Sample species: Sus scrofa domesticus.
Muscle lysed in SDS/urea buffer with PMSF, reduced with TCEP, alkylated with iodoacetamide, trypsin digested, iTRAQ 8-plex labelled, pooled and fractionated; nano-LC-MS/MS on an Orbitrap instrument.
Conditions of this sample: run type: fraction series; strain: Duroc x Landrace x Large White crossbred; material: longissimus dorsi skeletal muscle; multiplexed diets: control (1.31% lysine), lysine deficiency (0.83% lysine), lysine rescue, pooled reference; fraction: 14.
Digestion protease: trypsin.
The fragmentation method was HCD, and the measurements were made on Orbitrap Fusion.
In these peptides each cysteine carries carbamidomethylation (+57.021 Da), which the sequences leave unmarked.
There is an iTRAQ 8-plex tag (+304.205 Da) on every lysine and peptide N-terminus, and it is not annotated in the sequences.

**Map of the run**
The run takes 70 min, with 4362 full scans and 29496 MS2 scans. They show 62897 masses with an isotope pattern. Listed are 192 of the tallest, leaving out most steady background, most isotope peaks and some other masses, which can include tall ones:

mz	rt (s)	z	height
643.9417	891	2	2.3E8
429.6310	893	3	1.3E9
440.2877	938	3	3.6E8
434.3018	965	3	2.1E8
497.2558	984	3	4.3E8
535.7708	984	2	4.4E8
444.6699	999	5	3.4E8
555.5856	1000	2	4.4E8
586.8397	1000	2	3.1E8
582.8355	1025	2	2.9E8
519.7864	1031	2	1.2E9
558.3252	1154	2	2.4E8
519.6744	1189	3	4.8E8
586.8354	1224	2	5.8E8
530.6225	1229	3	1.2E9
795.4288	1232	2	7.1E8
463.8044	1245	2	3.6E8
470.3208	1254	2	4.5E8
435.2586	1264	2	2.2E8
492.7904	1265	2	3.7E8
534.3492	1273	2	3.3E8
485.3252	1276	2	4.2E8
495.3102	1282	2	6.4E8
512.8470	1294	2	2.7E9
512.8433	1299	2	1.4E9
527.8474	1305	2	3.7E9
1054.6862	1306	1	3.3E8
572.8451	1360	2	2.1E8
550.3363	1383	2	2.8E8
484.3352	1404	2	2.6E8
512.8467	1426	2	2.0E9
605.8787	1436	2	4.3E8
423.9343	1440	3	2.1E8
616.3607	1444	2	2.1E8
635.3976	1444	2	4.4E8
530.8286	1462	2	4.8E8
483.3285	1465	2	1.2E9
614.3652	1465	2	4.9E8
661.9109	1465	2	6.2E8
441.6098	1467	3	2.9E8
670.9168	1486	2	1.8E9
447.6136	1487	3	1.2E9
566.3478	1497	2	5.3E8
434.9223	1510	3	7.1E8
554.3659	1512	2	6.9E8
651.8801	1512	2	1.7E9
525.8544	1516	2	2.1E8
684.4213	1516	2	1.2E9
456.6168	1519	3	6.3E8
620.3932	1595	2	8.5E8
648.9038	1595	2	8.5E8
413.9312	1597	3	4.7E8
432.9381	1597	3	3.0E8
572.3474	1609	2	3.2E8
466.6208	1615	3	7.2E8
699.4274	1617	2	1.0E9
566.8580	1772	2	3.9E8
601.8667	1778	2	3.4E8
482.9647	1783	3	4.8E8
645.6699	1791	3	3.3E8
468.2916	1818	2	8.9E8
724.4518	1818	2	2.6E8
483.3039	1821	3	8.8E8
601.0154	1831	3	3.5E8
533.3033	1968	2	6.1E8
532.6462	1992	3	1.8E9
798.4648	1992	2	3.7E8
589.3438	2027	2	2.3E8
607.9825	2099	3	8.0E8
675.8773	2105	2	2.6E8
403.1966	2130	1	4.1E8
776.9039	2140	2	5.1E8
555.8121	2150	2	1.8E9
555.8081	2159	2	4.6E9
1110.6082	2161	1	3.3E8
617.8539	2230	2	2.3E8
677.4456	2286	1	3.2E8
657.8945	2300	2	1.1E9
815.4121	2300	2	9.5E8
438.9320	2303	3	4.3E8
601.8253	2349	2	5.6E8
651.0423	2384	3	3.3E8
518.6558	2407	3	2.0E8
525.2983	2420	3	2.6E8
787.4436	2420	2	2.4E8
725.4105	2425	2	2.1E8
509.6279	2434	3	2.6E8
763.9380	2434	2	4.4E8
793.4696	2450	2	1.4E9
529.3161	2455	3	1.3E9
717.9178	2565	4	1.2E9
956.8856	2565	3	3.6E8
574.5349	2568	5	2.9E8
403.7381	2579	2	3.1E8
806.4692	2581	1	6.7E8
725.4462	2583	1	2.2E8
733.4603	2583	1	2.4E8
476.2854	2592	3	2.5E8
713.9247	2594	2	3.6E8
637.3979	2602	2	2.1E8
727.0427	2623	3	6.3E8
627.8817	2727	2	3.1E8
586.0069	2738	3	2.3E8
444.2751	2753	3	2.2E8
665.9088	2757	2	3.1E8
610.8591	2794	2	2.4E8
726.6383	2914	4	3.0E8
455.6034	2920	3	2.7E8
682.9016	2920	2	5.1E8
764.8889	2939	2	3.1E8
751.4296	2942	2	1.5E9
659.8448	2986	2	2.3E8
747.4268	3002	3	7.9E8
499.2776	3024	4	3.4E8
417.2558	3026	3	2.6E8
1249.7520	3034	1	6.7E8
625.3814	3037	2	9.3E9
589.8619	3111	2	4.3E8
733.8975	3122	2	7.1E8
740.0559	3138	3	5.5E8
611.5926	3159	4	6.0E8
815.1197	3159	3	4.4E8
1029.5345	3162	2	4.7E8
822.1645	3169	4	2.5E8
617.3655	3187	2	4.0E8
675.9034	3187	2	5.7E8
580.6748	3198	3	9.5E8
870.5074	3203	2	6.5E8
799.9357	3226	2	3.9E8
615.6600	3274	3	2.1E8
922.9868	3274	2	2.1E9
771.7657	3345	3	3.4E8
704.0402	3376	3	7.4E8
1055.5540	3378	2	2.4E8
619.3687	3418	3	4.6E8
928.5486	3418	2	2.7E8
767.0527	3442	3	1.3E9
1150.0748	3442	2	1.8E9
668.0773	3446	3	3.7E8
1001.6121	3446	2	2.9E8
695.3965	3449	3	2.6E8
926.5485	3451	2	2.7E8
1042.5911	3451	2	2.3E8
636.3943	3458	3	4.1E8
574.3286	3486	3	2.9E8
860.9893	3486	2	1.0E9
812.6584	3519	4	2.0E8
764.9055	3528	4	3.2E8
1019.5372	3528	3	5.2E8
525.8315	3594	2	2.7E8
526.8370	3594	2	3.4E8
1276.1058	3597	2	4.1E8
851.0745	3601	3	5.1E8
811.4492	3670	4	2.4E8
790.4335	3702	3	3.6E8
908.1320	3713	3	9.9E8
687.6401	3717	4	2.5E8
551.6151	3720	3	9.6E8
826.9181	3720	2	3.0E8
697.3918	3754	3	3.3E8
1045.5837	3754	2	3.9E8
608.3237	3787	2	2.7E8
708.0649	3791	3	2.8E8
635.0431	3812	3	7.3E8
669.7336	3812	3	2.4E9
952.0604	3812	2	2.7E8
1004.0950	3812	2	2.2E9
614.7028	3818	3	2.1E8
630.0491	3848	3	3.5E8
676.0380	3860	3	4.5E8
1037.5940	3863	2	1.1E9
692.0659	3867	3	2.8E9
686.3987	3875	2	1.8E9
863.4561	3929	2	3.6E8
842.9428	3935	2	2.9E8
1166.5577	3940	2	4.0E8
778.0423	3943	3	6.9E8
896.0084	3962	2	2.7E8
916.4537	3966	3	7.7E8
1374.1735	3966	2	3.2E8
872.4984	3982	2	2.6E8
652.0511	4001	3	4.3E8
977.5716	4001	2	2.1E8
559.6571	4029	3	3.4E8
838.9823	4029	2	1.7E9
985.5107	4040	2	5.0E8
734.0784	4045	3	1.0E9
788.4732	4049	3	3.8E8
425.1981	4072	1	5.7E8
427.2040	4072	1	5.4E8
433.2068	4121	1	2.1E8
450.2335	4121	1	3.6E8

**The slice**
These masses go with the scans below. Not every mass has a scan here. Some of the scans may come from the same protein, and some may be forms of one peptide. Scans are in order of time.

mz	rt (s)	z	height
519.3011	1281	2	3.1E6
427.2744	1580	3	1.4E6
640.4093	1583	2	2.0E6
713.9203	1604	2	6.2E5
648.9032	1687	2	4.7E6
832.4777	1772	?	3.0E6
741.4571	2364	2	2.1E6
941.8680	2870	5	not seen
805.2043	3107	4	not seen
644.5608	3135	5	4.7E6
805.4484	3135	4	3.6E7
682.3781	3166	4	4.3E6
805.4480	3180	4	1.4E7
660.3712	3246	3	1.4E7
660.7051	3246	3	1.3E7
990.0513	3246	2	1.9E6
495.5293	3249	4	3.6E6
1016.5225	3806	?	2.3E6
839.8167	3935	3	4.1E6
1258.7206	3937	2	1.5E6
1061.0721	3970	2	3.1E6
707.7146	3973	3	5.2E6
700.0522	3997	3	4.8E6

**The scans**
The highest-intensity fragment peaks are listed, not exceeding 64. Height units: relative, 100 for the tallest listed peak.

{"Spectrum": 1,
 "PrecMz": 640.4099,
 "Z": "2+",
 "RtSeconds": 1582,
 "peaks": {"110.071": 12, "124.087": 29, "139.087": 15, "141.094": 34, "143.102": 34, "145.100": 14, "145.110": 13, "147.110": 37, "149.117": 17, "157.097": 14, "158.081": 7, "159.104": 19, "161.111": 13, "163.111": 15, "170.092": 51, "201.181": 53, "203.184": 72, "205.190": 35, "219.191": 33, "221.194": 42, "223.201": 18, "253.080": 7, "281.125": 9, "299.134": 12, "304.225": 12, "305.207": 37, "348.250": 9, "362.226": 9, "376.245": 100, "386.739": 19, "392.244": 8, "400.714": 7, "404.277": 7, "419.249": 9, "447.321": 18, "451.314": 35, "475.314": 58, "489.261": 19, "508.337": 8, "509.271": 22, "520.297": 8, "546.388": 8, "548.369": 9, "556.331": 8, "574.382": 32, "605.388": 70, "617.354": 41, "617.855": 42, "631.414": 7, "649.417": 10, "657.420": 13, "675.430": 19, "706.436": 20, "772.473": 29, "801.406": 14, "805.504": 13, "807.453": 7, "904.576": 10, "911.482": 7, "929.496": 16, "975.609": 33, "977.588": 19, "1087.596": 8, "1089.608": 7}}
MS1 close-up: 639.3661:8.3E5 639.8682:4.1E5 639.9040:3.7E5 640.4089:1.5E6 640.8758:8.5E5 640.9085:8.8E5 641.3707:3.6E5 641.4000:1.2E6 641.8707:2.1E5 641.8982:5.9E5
Putative peptide: AVVTPGK [almost certain, 99%]
From: Nucleolin (A0A480E602)
What each peak is: y1 at 451.31, y2 at 508.34, y3 at 605.39, y4 at 706.44, y5 at 805.50, y6 at 904.58, b1 at 376.25, b2 at 475.31, b3 at 574.38, b4 at 675.43, b5 at 772.47, b4-H2O at 657.42, a1 at 348.25, a2 at 447.32, a3 at 546.39

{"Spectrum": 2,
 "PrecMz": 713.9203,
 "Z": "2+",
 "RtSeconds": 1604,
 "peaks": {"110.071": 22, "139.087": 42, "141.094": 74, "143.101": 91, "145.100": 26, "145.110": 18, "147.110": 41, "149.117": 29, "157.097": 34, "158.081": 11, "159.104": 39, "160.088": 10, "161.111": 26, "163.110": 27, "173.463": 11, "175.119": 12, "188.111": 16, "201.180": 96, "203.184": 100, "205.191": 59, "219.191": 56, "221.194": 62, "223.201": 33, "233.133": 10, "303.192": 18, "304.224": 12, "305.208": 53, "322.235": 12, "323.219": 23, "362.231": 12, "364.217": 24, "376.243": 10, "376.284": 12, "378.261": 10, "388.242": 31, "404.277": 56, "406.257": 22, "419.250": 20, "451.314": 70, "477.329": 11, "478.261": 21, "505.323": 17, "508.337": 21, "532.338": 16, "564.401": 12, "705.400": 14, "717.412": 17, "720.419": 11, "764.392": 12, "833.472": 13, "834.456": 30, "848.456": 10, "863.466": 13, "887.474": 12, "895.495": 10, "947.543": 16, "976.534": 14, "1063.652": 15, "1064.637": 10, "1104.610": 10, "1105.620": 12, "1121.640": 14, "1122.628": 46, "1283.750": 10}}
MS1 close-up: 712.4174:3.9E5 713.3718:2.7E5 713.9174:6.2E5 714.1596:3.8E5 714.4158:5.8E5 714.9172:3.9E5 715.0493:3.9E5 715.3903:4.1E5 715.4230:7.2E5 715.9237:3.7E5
Putative peptide: VQANMGAK [highly likely, 90%]
From: Methylmalonate-semialdehyde/malonate-semialdehyde dehydrogenase [acylating], mitochondrial (ALDH6A1, A0A8D1DYX8)
What each peak is: y1 at 451.31, y6 at 895.50, b1 at 404.28, b2 at 532.34, b4 at 717.41, b5 at 848.46, y2-NH3 at 505.32, b6-H2O at 887.47, a1 at 376.28, prec-NH3++ at 705.40

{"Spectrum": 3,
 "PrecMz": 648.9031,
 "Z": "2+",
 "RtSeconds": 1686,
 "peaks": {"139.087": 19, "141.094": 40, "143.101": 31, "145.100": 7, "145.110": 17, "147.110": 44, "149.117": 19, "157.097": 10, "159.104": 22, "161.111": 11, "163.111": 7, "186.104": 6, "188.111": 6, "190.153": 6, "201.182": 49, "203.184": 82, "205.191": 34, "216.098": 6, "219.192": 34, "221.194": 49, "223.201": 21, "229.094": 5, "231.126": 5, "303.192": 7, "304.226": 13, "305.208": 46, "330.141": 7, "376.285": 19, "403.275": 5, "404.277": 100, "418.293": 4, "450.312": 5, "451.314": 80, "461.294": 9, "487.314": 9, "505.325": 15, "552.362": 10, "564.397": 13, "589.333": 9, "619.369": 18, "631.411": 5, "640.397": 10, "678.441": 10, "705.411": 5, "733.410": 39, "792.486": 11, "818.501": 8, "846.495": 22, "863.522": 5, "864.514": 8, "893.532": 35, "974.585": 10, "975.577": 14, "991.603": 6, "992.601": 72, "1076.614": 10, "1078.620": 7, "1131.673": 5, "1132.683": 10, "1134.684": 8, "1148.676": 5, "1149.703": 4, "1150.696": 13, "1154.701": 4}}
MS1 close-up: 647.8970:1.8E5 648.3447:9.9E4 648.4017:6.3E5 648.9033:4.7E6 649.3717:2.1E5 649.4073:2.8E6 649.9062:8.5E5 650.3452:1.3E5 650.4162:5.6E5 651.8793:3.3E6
Putative peptide: unassigned

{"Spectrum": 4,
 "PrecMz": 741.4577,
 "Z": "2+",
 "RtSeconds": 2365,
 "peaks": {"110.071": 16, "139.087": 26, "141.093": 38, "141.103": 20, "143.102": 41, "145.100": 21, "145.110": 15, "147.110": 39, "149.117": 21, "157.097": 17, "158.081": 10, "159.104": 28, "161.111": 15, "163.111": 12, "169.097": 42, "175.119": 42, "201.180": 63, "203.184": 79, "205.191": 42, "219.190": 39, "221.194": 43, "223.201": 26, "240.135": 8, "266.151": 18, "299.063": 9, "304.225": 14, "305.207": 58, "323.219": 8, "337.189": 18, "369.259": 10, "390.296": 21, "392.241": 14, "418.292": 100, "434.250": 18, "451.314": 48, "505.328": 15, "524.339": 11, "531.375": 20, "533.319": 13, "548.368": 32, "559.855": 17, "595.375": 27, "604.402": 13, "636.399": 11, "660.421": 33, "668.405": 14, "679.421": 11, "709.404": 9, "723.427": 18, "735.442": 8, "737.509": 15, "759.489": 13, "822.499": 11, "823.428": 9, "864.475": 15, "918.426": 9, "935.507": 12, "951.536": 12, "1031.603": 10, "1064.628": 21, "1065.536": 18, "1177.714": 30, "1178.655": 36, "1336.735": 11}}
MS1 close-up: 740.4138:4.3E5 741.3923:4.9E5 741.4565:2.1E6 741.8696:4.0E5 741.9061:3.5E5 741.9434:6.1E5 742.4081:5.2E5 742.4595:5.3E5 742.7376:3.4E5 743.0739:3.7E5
Putative peptide: IIEVSGQK [highly likely, 95%]
From: Ras-related protein Rab-14 (RAB14, Q52NJ6)
What each peak is: y1 at 451.31, y3 at 636.40, y4 at 723.43, y5 at 822.50, y6 at 951.54, y7 at 1064.63, b1 at 418.29, b2 at 531.38, b3 at 660.42, b4 at 759.49, b7 at 1031.60, a1 at 390.30

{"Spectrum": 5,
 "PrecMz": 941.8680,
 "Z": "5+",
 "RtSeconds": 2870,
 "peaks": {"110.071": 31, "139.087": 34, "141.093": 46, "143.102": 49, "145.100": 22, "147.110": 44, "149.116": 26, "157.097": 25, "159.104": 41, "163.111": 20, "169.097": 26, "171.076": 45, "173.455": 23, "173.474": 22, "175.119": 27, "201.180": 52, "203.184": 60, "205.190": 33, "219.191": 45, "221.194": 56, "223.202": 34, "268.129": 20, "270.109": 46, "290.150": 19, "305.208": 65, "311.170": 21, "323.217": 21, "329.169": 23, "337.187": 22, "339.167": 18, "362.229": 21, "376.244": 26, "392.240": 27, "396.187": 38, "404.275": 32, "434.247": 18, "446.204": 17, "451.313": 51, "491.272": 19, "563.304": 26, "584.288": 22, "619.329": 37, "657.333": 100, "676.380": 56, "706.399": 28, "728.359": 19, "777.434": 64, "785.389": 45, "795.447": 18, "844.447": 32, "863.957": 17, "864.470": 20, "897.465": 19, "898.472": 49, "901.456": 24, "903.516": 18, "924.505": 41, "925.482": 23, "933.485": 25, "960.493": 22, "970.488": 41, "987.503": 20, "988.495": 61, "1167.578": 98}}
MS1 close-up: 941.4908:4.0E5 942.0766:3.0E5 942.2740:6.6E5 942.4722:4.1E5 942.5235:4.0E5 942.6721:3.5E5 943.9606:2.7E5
Putative peptide: no confident match

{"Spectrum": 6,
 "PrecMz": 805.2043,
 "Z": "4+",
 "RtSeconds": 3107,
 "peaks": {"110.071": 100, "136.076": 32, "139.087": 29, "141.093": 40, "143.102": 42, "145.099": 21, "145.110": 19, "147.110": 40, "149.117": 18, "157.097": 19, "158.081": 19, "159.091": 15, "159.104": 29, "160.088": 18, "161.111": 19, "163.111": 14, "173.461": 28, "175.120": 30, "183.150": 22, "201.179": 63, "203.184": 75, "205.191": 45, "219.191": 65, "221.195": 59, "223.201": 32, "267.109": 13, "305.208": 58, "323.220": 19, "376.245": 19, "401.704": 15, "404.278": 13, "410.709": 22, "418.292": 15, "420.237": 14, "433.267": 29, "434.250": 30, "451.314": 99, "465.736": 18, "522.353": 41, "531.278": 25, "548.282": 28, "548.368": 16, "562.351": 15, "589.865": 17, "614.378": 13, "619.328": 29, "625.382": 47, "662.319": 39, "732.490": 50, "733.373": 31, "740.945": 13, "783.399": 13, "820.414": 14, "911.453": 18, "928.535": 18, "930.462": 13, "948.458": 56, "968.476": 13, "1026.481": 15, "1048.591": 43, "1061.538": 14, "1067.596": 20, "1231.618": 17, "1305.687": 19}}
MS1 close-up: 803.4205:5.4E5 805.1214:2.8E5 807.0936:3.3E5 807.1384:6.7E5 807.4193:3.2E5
Putative peptide: QN[+0.9840]ANSQLSTLFVEKPQSGEVK [more likely than not, 75%]; or Q[+0.9840]NANSQLSTLFVEKPQSGEVK [less likely, 15%]; or QNAN[+0.9840]SQLSTLFVEKPQSGEVK [less likely, 5%]
From: Myosin-binding protein C, slow-type (A0A480SD24)
What each peak is (first sequence): y1 at 451.31, y7 at 1048.59, y8++ at 740.95, y11++ at 928.54, b1 at 433.27, b3 at 619.33, b4 at 733.37, b5 at 820.41, b6 at 948.46, b7 at 1061.54, b6-H2O at 930.46, b9-H2O at 1231.62, cleaved tag at 305.21

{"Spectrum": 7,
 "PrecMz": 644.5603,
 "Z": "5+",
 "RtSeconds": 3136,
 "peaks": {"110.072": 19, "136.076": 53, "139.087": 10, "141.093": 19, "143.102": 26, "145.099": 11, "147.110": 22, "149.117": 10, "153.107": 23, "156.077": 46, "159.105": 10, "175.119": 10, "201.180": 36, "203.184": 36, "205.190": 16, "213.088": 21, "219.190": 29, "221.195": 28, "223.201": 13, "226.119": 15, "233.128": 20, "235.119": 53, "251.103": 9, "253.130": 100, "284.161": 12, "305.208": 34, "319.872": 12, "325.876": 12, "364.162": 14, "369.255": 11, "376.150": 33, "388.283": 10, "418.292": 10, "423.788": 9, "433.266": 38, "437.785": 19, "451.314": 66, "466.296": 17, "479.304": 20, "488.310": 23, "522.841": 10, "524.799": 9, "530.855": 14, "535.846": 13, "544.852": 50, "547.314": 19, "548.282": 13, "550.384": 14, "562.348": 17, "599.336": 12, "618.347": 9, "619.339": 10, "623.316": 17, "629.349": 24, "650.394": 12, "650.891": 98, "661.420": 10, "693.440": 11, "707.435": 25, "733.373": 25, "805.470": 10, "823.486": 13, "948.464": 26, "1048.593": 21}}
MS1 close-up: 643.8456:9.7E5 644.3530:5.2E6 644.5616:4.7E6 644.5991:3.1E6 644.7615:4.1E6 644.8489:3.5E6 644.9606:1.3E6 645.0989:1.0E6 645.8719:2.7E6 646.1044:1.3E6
Putative peptide: QNAN[+0.9840]SQLSTLFVEKPQSGEVK selected as M+1 [highly likely, 85%]; or anything else [less likely, 15%]
From: Myosin-binding protein C, slow-type (A0A480SD24)
What each peak is: y1 at 451.31, y2 at 550.38, y5 at 823.49, y7 at 1048.59, y7++ at 524.80, y9++ at 805.47, b1 at 433.27, b2 at 547.31, b3 at 618.35, b4 at 733.37, b6 at 948.46, y3-H2O at 661.42

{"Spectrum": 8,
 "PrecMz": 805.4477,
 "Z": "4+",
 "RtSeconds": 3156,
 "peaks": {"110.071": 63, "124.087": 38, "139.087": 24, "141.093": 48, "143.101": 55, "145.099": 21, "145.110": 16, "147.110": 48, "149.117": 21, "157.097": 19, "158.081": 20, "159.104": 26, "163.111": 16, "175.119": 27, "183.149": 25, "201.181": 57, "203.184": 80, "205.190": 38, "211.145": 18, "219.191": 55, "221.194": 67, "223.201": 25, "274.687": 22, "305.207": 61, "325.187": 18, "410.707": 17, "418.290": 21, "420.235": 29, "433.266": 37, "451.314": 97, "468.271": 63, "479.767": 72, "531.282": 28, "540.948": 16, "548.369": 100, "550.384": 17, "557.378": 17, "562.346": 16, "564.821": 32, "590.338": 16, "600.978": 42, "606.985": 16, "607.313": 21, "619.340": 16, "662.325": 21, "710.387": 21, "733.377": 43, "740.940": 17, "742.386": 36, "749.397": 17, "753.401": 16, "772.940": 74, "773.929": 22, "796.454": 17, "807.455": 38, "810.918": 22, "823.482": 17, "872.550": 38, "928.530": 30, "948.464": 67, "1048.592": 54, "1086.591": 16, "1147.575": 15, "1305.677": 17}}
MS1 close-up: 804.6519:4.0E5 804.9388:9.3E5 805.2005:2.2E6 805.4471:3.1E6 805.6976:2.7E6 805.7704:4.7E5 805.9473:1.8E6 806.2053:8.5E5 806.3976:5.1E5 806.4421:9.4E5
Putative peptide: QN[+0.9840]ANSQLSTLFVEKPQSGEVK selected as M+1 [about even, 50%]; or QNAN[+0.9840]SQLSTLFVEKPQSGEVK selected as M+1 [less likely, 25%]; or anything else [less likely, 25%]
From: Myosin-binding protein C, slow-type (A0A480SD24), if the peptide is right
What each peak is (first sequence): y1 at 451.31, y2 at 550.38, y5 at 823.48, y7 at 1048.59, y8++ at 740.94, y11++ at 928.53, b1 at 433.27, b3 at 619.34, b4 at 733.38, b6 at 948.46, y9-H2O++ at 796.45, b2-NH3 at 531.28

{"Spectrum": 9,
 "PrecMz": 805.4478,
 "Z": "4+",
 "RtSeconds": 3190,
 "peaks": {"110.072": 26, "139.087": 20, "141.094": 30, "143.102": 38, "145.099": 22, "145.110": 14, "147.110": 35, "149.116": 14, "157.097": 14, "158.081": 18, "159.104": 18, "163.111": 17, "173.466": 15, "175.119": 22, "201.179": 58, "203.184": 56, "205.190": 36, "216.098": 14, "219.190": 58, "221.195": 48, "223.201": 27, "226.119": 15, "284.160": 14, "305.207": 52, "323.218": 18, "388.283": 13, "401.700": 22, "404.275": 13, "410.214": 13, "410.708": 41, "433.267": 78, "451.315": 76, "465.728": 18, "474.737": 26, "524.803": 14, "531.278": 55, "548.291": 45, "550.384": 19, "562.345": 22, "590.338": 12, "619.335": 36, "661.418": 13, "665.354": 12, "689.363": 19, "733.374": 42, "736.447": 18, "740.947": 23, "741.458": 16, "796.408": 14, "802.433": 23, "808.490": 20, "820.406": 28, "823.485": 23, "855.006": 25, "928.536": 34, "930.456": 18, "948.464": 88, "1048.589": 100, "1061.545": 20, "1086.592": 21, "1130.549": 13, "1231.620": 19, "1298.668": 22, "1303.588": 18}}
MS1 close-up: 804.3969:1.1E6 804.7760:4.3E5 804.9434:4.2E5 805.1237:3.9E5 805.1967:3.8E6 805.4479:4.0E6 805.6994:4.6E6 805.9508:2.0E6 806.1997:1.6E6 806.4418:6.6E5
Putative peptide: QN[+0.9840]ANSQLSTLFVEKPQSGEVK selected as M+1 [highly likely, 90%]
From: Myosin-binding protein C, slow-type (A0A480SD24)
What each peak is: y1 at 451.32, y2 at 550.38, y4 at 736.45, y5 at 823.49, y7 at 1048.59, y7++ at 524.80, y8++ at 740.95, y10++ at 855.01, y11++ at 928.54, b1 at 433.27, b2 at 548.29, b3 at 619.34, b4 at 733.37, b5 at 820.41, b6 at 948.46, b7 at 1061.55, y3-H2O at 661.42, b6-H2O at 930.46, b9-H2O at 1231.62, int SQ at 216.10, int PQ at 226.12, int EK at 562.35

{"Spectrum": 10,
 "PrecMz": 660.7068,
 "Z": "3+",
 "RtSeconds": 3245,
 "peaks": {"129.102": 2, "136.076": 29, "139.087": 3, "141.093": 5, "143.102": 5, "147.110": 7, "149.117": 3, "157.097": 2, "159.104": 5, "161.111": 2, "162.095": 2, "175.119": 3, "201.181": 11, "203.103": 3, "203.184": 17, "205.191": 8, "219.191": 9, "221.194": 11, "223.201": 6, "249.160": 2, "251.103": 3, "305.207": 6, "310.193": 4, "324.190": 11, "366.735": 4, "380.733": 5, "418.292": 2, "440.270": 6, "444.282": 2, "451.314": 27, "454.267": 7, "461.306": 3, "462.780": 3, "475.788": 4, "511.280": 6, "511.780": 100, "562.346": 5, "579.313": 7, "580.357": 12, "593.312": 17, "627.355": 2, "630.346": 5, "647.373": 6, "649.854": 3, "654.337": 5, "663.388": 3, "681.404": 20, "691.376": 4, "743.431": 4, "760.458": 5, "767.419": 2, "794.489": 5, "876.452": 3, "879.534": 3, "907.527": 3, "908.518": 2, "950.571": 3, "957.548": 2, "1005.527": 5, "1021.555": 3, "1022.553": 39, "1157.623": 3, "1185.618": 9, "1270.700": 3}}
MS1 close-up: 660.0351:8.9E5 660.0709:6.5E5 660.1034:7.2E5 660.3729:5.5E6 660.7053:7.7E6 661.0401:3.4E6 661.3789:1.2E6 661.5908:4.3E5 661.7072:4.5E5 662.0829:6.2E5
Putative peptide: RGELFDYLTEK selected as M+1 [almost certain, 99%]
From: phosphorylase kinase (A0A8D1K2P5)
What each peak is: y1 at 451.31, y2 at 580.36, y3 at 681.40, y4 at 794.49, y5 at 957.55, b1 at 461.31, b3 at 647.37, b3++ at 324.19, b4 at 760.46, b4++ at 380.73, b5 at 907.53, b5++ at 454.27, b6 at 1022.55, b6++ at 511.78, b7 at 1185.62, b7++ at 593.31, b8++ at 649.85, y2-H2O at 562.35, b3-NH3 at 630.35, b4-NH3 at 743.43, b6-NH3 at 1005.53, b9-H2O++ at 691.38, a5 at 879.53, a7 at 1157.62, immonium Y at 136.08

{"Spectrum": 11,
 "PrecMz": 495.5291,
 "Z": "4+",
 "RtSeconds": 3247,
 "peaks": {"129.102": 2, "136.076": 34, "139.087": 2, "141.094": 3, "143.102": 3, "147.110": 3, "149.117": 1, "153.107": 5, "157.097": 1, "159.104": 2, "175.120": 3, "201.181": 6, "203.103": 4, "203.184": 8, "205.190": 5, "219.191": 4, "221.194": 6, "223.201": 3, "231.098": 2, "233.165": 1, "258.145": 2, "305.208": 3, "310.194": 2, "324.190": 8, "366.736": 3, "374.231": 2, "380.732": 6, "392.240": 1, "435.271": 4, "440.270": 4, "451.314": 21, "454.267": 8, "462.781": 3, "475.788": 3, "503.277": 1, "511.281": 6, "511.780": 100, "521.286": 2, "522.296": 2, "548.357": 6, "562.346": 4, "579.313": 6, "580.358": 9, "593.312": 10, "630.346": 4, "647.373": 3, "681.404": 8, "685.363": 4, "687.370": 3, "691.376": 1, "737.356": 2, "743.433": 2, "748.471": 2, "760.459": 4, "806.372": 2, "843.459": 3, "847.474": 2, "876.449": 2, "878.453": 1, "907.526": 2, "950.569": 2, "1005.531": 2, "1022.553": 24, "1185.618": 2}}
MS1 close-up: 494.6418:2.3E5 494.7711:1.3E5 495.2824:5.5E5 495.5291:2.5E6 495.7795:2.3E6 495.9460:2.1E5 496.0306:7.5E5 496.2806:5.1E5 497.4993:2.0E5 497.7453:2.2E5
Putative peptide: RGELFDYLTEK [almost certain, 99%]
From: phosphorylase kinase (A0A8D1K2P5)
What each peak is: y1 at 451.31, y2 at 580.36, y3 at 681.40, b3 at 647.37, b3++ at 324.19, b4 at 760.46, b4++ at 380.73, b5 at 907.53, b5++ at 454.27, b6 at 1022.55, b6++ at 511.78, b7 at 1185.62, b7++ at 593.31, y2-H2O at 562.35, b3-NH3 at 630.35, b4-NH3 at 743.43, b6-NH3 at 1005.53, b9-H2O++ at 691.38, int TE-CO at 203.10, int TE at 231.10, immonium Y at 136.08

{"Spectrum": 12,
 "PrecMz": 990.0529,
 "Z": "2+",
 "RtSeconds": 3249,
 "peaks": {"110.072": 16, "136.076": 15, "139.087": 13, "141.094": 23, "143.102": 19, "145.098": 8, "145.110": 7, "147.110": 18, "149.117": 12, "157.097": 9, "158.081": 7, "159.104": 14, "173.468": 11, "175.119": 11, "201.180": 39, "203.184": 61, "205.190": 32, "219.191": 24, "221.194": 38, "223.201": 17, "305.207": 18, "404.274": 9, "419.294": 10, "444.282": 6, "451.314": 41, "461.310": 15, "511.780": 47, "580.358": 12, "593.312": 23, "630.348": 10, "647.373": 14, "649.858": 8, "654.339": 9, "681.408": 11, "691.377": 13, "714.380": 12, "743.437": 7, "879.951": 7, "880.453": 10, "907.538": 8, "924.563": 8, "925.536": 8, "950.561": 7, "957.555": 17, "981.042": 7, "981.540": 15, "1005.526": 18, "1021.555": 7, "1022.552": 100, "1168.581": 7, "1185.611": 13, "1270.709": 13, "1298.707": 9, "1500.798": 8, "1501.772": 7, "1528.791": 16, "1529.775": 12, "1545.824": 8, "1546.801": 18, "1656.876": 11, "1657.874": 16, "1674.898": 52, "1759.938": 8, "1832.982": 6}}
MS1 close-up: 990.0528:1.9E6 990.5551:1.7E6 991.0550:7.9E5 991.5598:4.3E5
The same neutral mass as scan 11, at another charge and at about the same time. The peaks in common include scan 11's b5, b6, b6++, b7, b7++, y1, y2 and y3.
Putative peptide: RGELFDYLTEK [almost certain, 99%]
From: phosphorylase kinase (A0A8D1K2P5)
What each peak is: y1 at 451.31, y2 at 580.36, y3 at 681.41, y5 at 957.56, b1 at 461.31, b3 at 647.37, b5 at 907.54, b6 at 1022.55, b6++ at 511.78, b7 at 1185.61, b7++ at 593.31, b8 at 1298.71, b8++ at 649.86, b10 at 1528.79, y10-H2O at 1500.80, y10-NH3 at 1501.77, b3-NH3 at 630.35, b4-NH3 at 743.44, b6-NH3 at 1005.53, b7-NH3 at 1168.58, b9-H2O++ at 691.38, a8 at 1270.71, prec-H2O++ at 981.04, prec-NH3++ at 981.54, immonium Y at 136.08

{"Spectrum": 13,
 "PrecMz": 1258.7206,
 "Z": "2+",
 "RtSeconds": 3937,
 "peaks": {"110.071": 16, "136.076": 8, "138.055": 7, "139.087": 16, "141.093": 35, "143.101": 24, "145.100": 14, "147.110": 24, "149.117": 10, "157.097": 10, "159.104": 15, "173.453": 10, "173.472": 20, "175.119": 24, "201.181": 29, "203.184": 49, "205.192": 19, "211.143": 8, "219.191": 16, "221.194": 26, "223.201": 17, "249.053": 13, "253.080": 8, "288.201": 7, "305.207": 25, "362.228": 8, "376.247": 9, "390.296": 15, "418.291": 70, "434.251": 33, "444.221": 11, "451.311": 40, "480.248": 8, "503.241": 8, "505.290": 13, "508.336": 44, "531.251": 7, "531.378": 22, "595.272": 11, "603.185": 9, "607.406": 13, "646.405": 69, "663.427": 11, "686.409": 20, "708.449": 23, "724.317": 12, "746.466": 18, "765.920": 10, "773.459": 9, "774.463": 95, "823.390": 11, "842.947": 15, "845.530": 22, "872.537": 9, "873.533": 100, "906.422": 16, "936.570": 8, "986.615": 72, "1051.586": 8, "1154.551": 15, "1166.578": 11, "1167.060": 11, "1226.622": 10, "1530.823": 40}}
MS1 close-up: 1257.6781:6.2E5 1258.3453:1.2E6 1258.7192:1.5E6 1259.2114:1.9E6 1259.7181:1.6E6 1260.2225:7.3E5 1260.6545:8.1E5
Putative peptide: LLDQVIPPIGDDEVTVGK [almost certain, 99%]
From: Voltage-dependent L-type calcium channel subunit alpha (CACNA1S, A0A8D1R0T7)
What each peak is: y1 at 451.31, y2 at 508.34, y3 at 607.41, y4 at 708.45, y6 at 936.57, y7 at 1051.59, y12 at 1530.82, y12++ at 765.92, b1 at 418.29, b2 at 531.38, b3 at 646.41, b4 at 774.46, b5 at 873.53, b6 at 986.62, a1 at 390.30, a4 at 746.47, int VG at 157.10, int IP at 211.14, int PPIGDD at 595.27

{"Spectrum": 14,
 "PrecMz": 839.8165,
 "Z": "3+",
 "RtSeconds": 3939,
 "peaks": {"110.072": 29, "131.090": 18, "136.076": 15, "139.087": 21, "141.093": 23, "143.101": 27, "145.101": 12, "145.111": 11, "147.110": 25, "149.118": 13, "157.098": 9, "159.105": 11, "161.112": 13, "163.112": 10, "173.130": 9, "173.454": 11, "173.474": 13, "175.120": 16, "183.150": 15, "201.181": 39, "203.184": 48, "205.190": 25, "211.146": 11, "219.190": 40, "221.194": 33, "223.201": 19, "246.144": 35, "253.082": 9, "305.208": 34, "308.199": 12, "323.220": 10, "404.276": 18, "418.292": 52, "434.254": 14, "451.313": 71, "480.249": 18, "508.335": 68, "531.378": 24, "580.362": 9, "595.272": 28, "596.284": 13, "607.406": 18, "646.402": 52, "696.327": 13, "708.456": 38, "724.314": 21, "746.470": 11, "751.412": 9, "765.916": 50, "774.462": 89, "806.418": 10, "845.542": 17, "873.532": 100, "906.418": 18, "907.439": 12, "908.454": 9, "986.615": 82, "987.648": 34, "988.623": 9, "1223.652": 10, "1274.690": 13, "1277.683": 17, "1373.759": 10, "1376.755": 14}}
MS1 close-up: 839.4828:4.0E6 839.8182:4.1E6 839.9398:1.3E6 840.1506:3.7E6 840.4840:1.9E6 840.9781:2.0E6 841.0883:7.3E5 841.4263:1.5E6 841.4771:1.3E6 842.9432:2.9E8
Putative peptide: LLDQVIPPIGDDEVTVGK selected as M+1 [almost certain, 99%]
From: Voltage-dependent L-type calcium channel subunit alpha (CACNA1S, A0A8D1R0T7)
What each peak is: y1 at 451.31, y2 at 508.34, y3 at 607.41, y4 at 708.46, y9 at 1223.65, y12++ at 765.92, b1 at 418.29, b2 at 531.38, b3 at 646.40, b4 at 774.46, b5 at 873.53, b6 at 986.62, a4 at 746.47, a5 at 845.54, int VG at 157.10, int PPIGDD at 595.27

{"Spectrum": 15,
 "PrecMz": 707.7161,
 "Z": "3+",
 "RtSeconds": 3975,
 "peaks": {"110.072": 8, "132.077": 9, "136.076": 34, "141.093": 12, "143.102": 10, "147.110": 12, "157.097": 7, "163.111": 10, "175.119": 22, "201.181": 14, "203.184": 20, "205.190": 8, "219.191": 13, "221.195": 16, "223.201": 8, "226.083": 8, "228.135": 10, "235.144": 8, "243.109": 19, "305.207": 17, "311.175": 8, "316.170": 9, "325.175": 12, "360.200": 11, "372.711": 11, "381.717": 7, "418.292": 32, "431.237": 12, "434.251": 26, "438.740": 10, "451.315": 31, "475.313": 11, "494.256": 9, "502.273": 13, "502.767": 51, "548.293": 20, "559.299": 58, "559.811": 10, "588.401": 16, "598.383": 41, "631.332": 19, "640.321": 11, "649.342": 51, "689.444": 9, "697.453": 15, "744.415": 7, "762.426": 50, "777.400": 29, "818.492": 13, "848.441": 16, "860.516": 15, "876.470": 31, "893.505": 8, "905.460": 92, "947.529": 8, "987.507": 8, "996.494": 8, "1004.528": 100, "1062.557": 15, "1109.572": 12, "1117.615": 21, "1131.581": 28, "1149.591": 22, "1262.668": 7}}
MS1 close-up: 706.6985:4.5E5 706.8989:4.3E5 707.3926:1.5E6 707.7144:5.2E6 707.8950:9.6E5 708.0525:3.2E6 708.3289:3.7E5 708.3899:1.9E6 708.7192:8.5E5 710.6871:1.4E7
Putative peptide: ENTLNQLVGAAFGAAGQR [almost certain, 99%]
From: Methylmalonate-semialdehyde/malonate-semialdehyde dehydrogenase [acylating], mitochondrial (ALDH6A1, A0A8D1DYX8)
What each peak is: y1 at 175.12, y3 at 360.20, y4 at 431.24, y5 at 502.27, y6 at 559.30, y8 at 777.40, y9 at 848.44, y10 at 905.46, y11++ at 502.77, b1 at 434.25, b2 at 548.29, b3 at 649.34, b4 at 762.43, b5 at 876.47, b6 at 1004.53, b7 at 1117.62, y11-NH3++ at 494.26, b3-H2O at 631.33, b4-H2O at 744.42, b6-NH3 at 987.51, int VG at 157.10, int LN at 228.14, int NQ at 243.11

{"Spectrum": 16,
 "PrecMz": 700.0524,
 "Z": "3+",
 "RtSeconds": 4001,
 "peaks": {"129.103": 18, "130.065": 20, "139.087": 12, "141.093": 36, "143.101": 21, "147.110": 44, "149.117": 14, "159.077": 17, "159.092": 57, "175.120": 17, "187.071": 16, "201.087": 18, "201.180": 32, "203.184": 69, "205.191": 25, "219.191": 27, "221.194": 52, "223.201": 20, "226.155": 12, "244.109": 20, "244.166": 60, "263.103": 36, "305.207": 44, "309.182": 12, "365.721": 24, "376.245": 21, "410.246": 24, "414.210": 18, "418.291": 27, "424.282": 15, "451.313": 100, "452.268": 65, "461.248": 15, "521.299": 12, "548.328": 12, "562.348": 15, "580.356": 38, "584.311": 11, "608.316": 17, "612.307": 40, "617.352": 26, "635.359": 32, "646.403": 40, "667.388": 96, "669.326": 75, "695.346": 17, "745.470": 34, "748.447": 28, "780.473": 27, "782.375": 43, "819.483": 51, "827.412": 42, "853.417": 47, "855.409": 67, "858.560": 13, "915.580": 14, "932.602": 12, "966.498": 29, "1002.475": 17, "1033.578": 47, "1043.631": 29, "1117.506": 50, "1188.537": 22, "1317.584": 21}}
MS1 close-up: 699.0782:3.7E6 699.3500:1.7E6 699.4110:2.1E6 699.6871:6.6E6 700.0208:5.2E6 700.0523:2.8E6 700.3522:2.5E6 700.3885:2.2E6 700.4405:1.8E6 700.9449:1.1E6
Putative peptide: ATASLAVDVIASSFGQTR [almost certain, 99%]
From: Arginase 2 (ARG2, A0A8D1QMC9)
What each peak is: y1 at 175.12, y4 at 461.25, y5 at 608.32, y6 at 695.35, y7 at 782.38, y8 at 853.42, y9 at 966.50, b1 at 376.25, b3 at 548.33, b4 at 635.36, b5 at 748.45, b6 at 819.48, b8 at 1033.58, b4-H2O at 617.35

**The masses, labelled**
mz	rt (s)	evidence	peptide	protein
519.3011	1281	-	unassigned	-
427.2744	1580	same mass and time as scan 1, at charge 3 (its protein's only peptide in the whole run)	AVVTPGK	Nucleolin (A0A480E602) (rests on one peptide)
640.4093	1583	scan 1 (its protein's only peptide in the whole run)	AVVTPGK	Nucleolin (A0A480E602) (rests on one peptide)
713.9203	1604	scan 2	VQANMGAK	ALDH6A1
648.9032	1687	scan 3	unassigned	-
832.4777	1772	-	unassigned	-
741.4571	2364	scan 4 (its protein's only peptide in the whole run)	IIEVSGQK	RAB14 (rests on one peptide)
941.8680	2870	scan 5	unassigned	-
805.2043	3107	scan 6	QN[+0.9840]ANSQLSTLFVEKPQSGEVK (site uncertain)	Myosin-binding protein C, slow-type (A0A480SD24)
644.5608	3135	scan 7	QNAN[+0.9840]SQLSTLFVEKPQSGEVK selected as M+1	Myosin-binding protein C, slow-type (A0A480SD24)
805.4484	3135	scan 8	QN[+0.9840]ANSQLSTLFVEKPQSGEVK selected as M+1 (uncertain)	Myosin-binding protein C, slow-type (A0A480SD24), if the peptide is right
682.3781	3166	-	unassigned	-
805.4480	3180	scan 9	QN[+0.9840]ANSQLSTLFVEKPQSGEVK selected as M+1	Myosin-binding protein C, slow-type (A0A480SD24)
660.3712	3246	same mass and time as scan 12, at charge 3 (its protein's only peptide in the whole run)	RGELFDYLTEK	phosphorylase kinase (A0A8D1K2P5) (rests on one peptide)
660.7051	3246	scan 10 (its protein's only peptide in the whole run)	RGELFDYLTEK selected as M+1	phosphorylase kinase (A0A8D1K2P5) (rests on one peptide)
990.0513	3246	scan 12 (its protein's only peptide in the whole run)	RGELFDYLTEK	phosphorylase kinase (A0A8D1K2P5) (rests on one peptide)
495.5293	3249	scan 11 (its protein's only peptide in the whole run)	RGELFDYLTEK	phosphorylase kinase (A0A8D1K2P5) (rests on one peptide)
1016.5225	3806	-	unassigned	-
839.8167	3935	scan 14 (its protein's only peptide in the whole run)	LLDQVIPPIGDDEVTVGK selected as M+1	CACNA1S (rests on one peptide)
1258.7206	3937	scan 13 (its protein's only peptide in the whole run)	LLDQVIPPIGDDEVTVGK	CACNA1S (rests on one peptide)
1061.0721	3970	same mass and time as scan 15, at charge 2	ENTLNQLVGAAFGAAGQR	ALDH6A1
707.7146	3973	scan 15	ENTLNQLVGAAFGAAGQR	ALDH6A1
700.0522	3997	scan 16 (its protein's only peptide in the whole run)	ATASLAVDVIASSFGQTR	ARG2 (rests on one peptide)

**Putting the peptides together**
- Scans 2 and 15: 2 peptides of Methylmalonate-semialdehyde/malonate-semialdehyde dehydrogenase [acylating], mitochondrial (ALDH6A1, A0A8D1DYX8). These scans cover residues 279-286 and 298-315 of its 534 residues.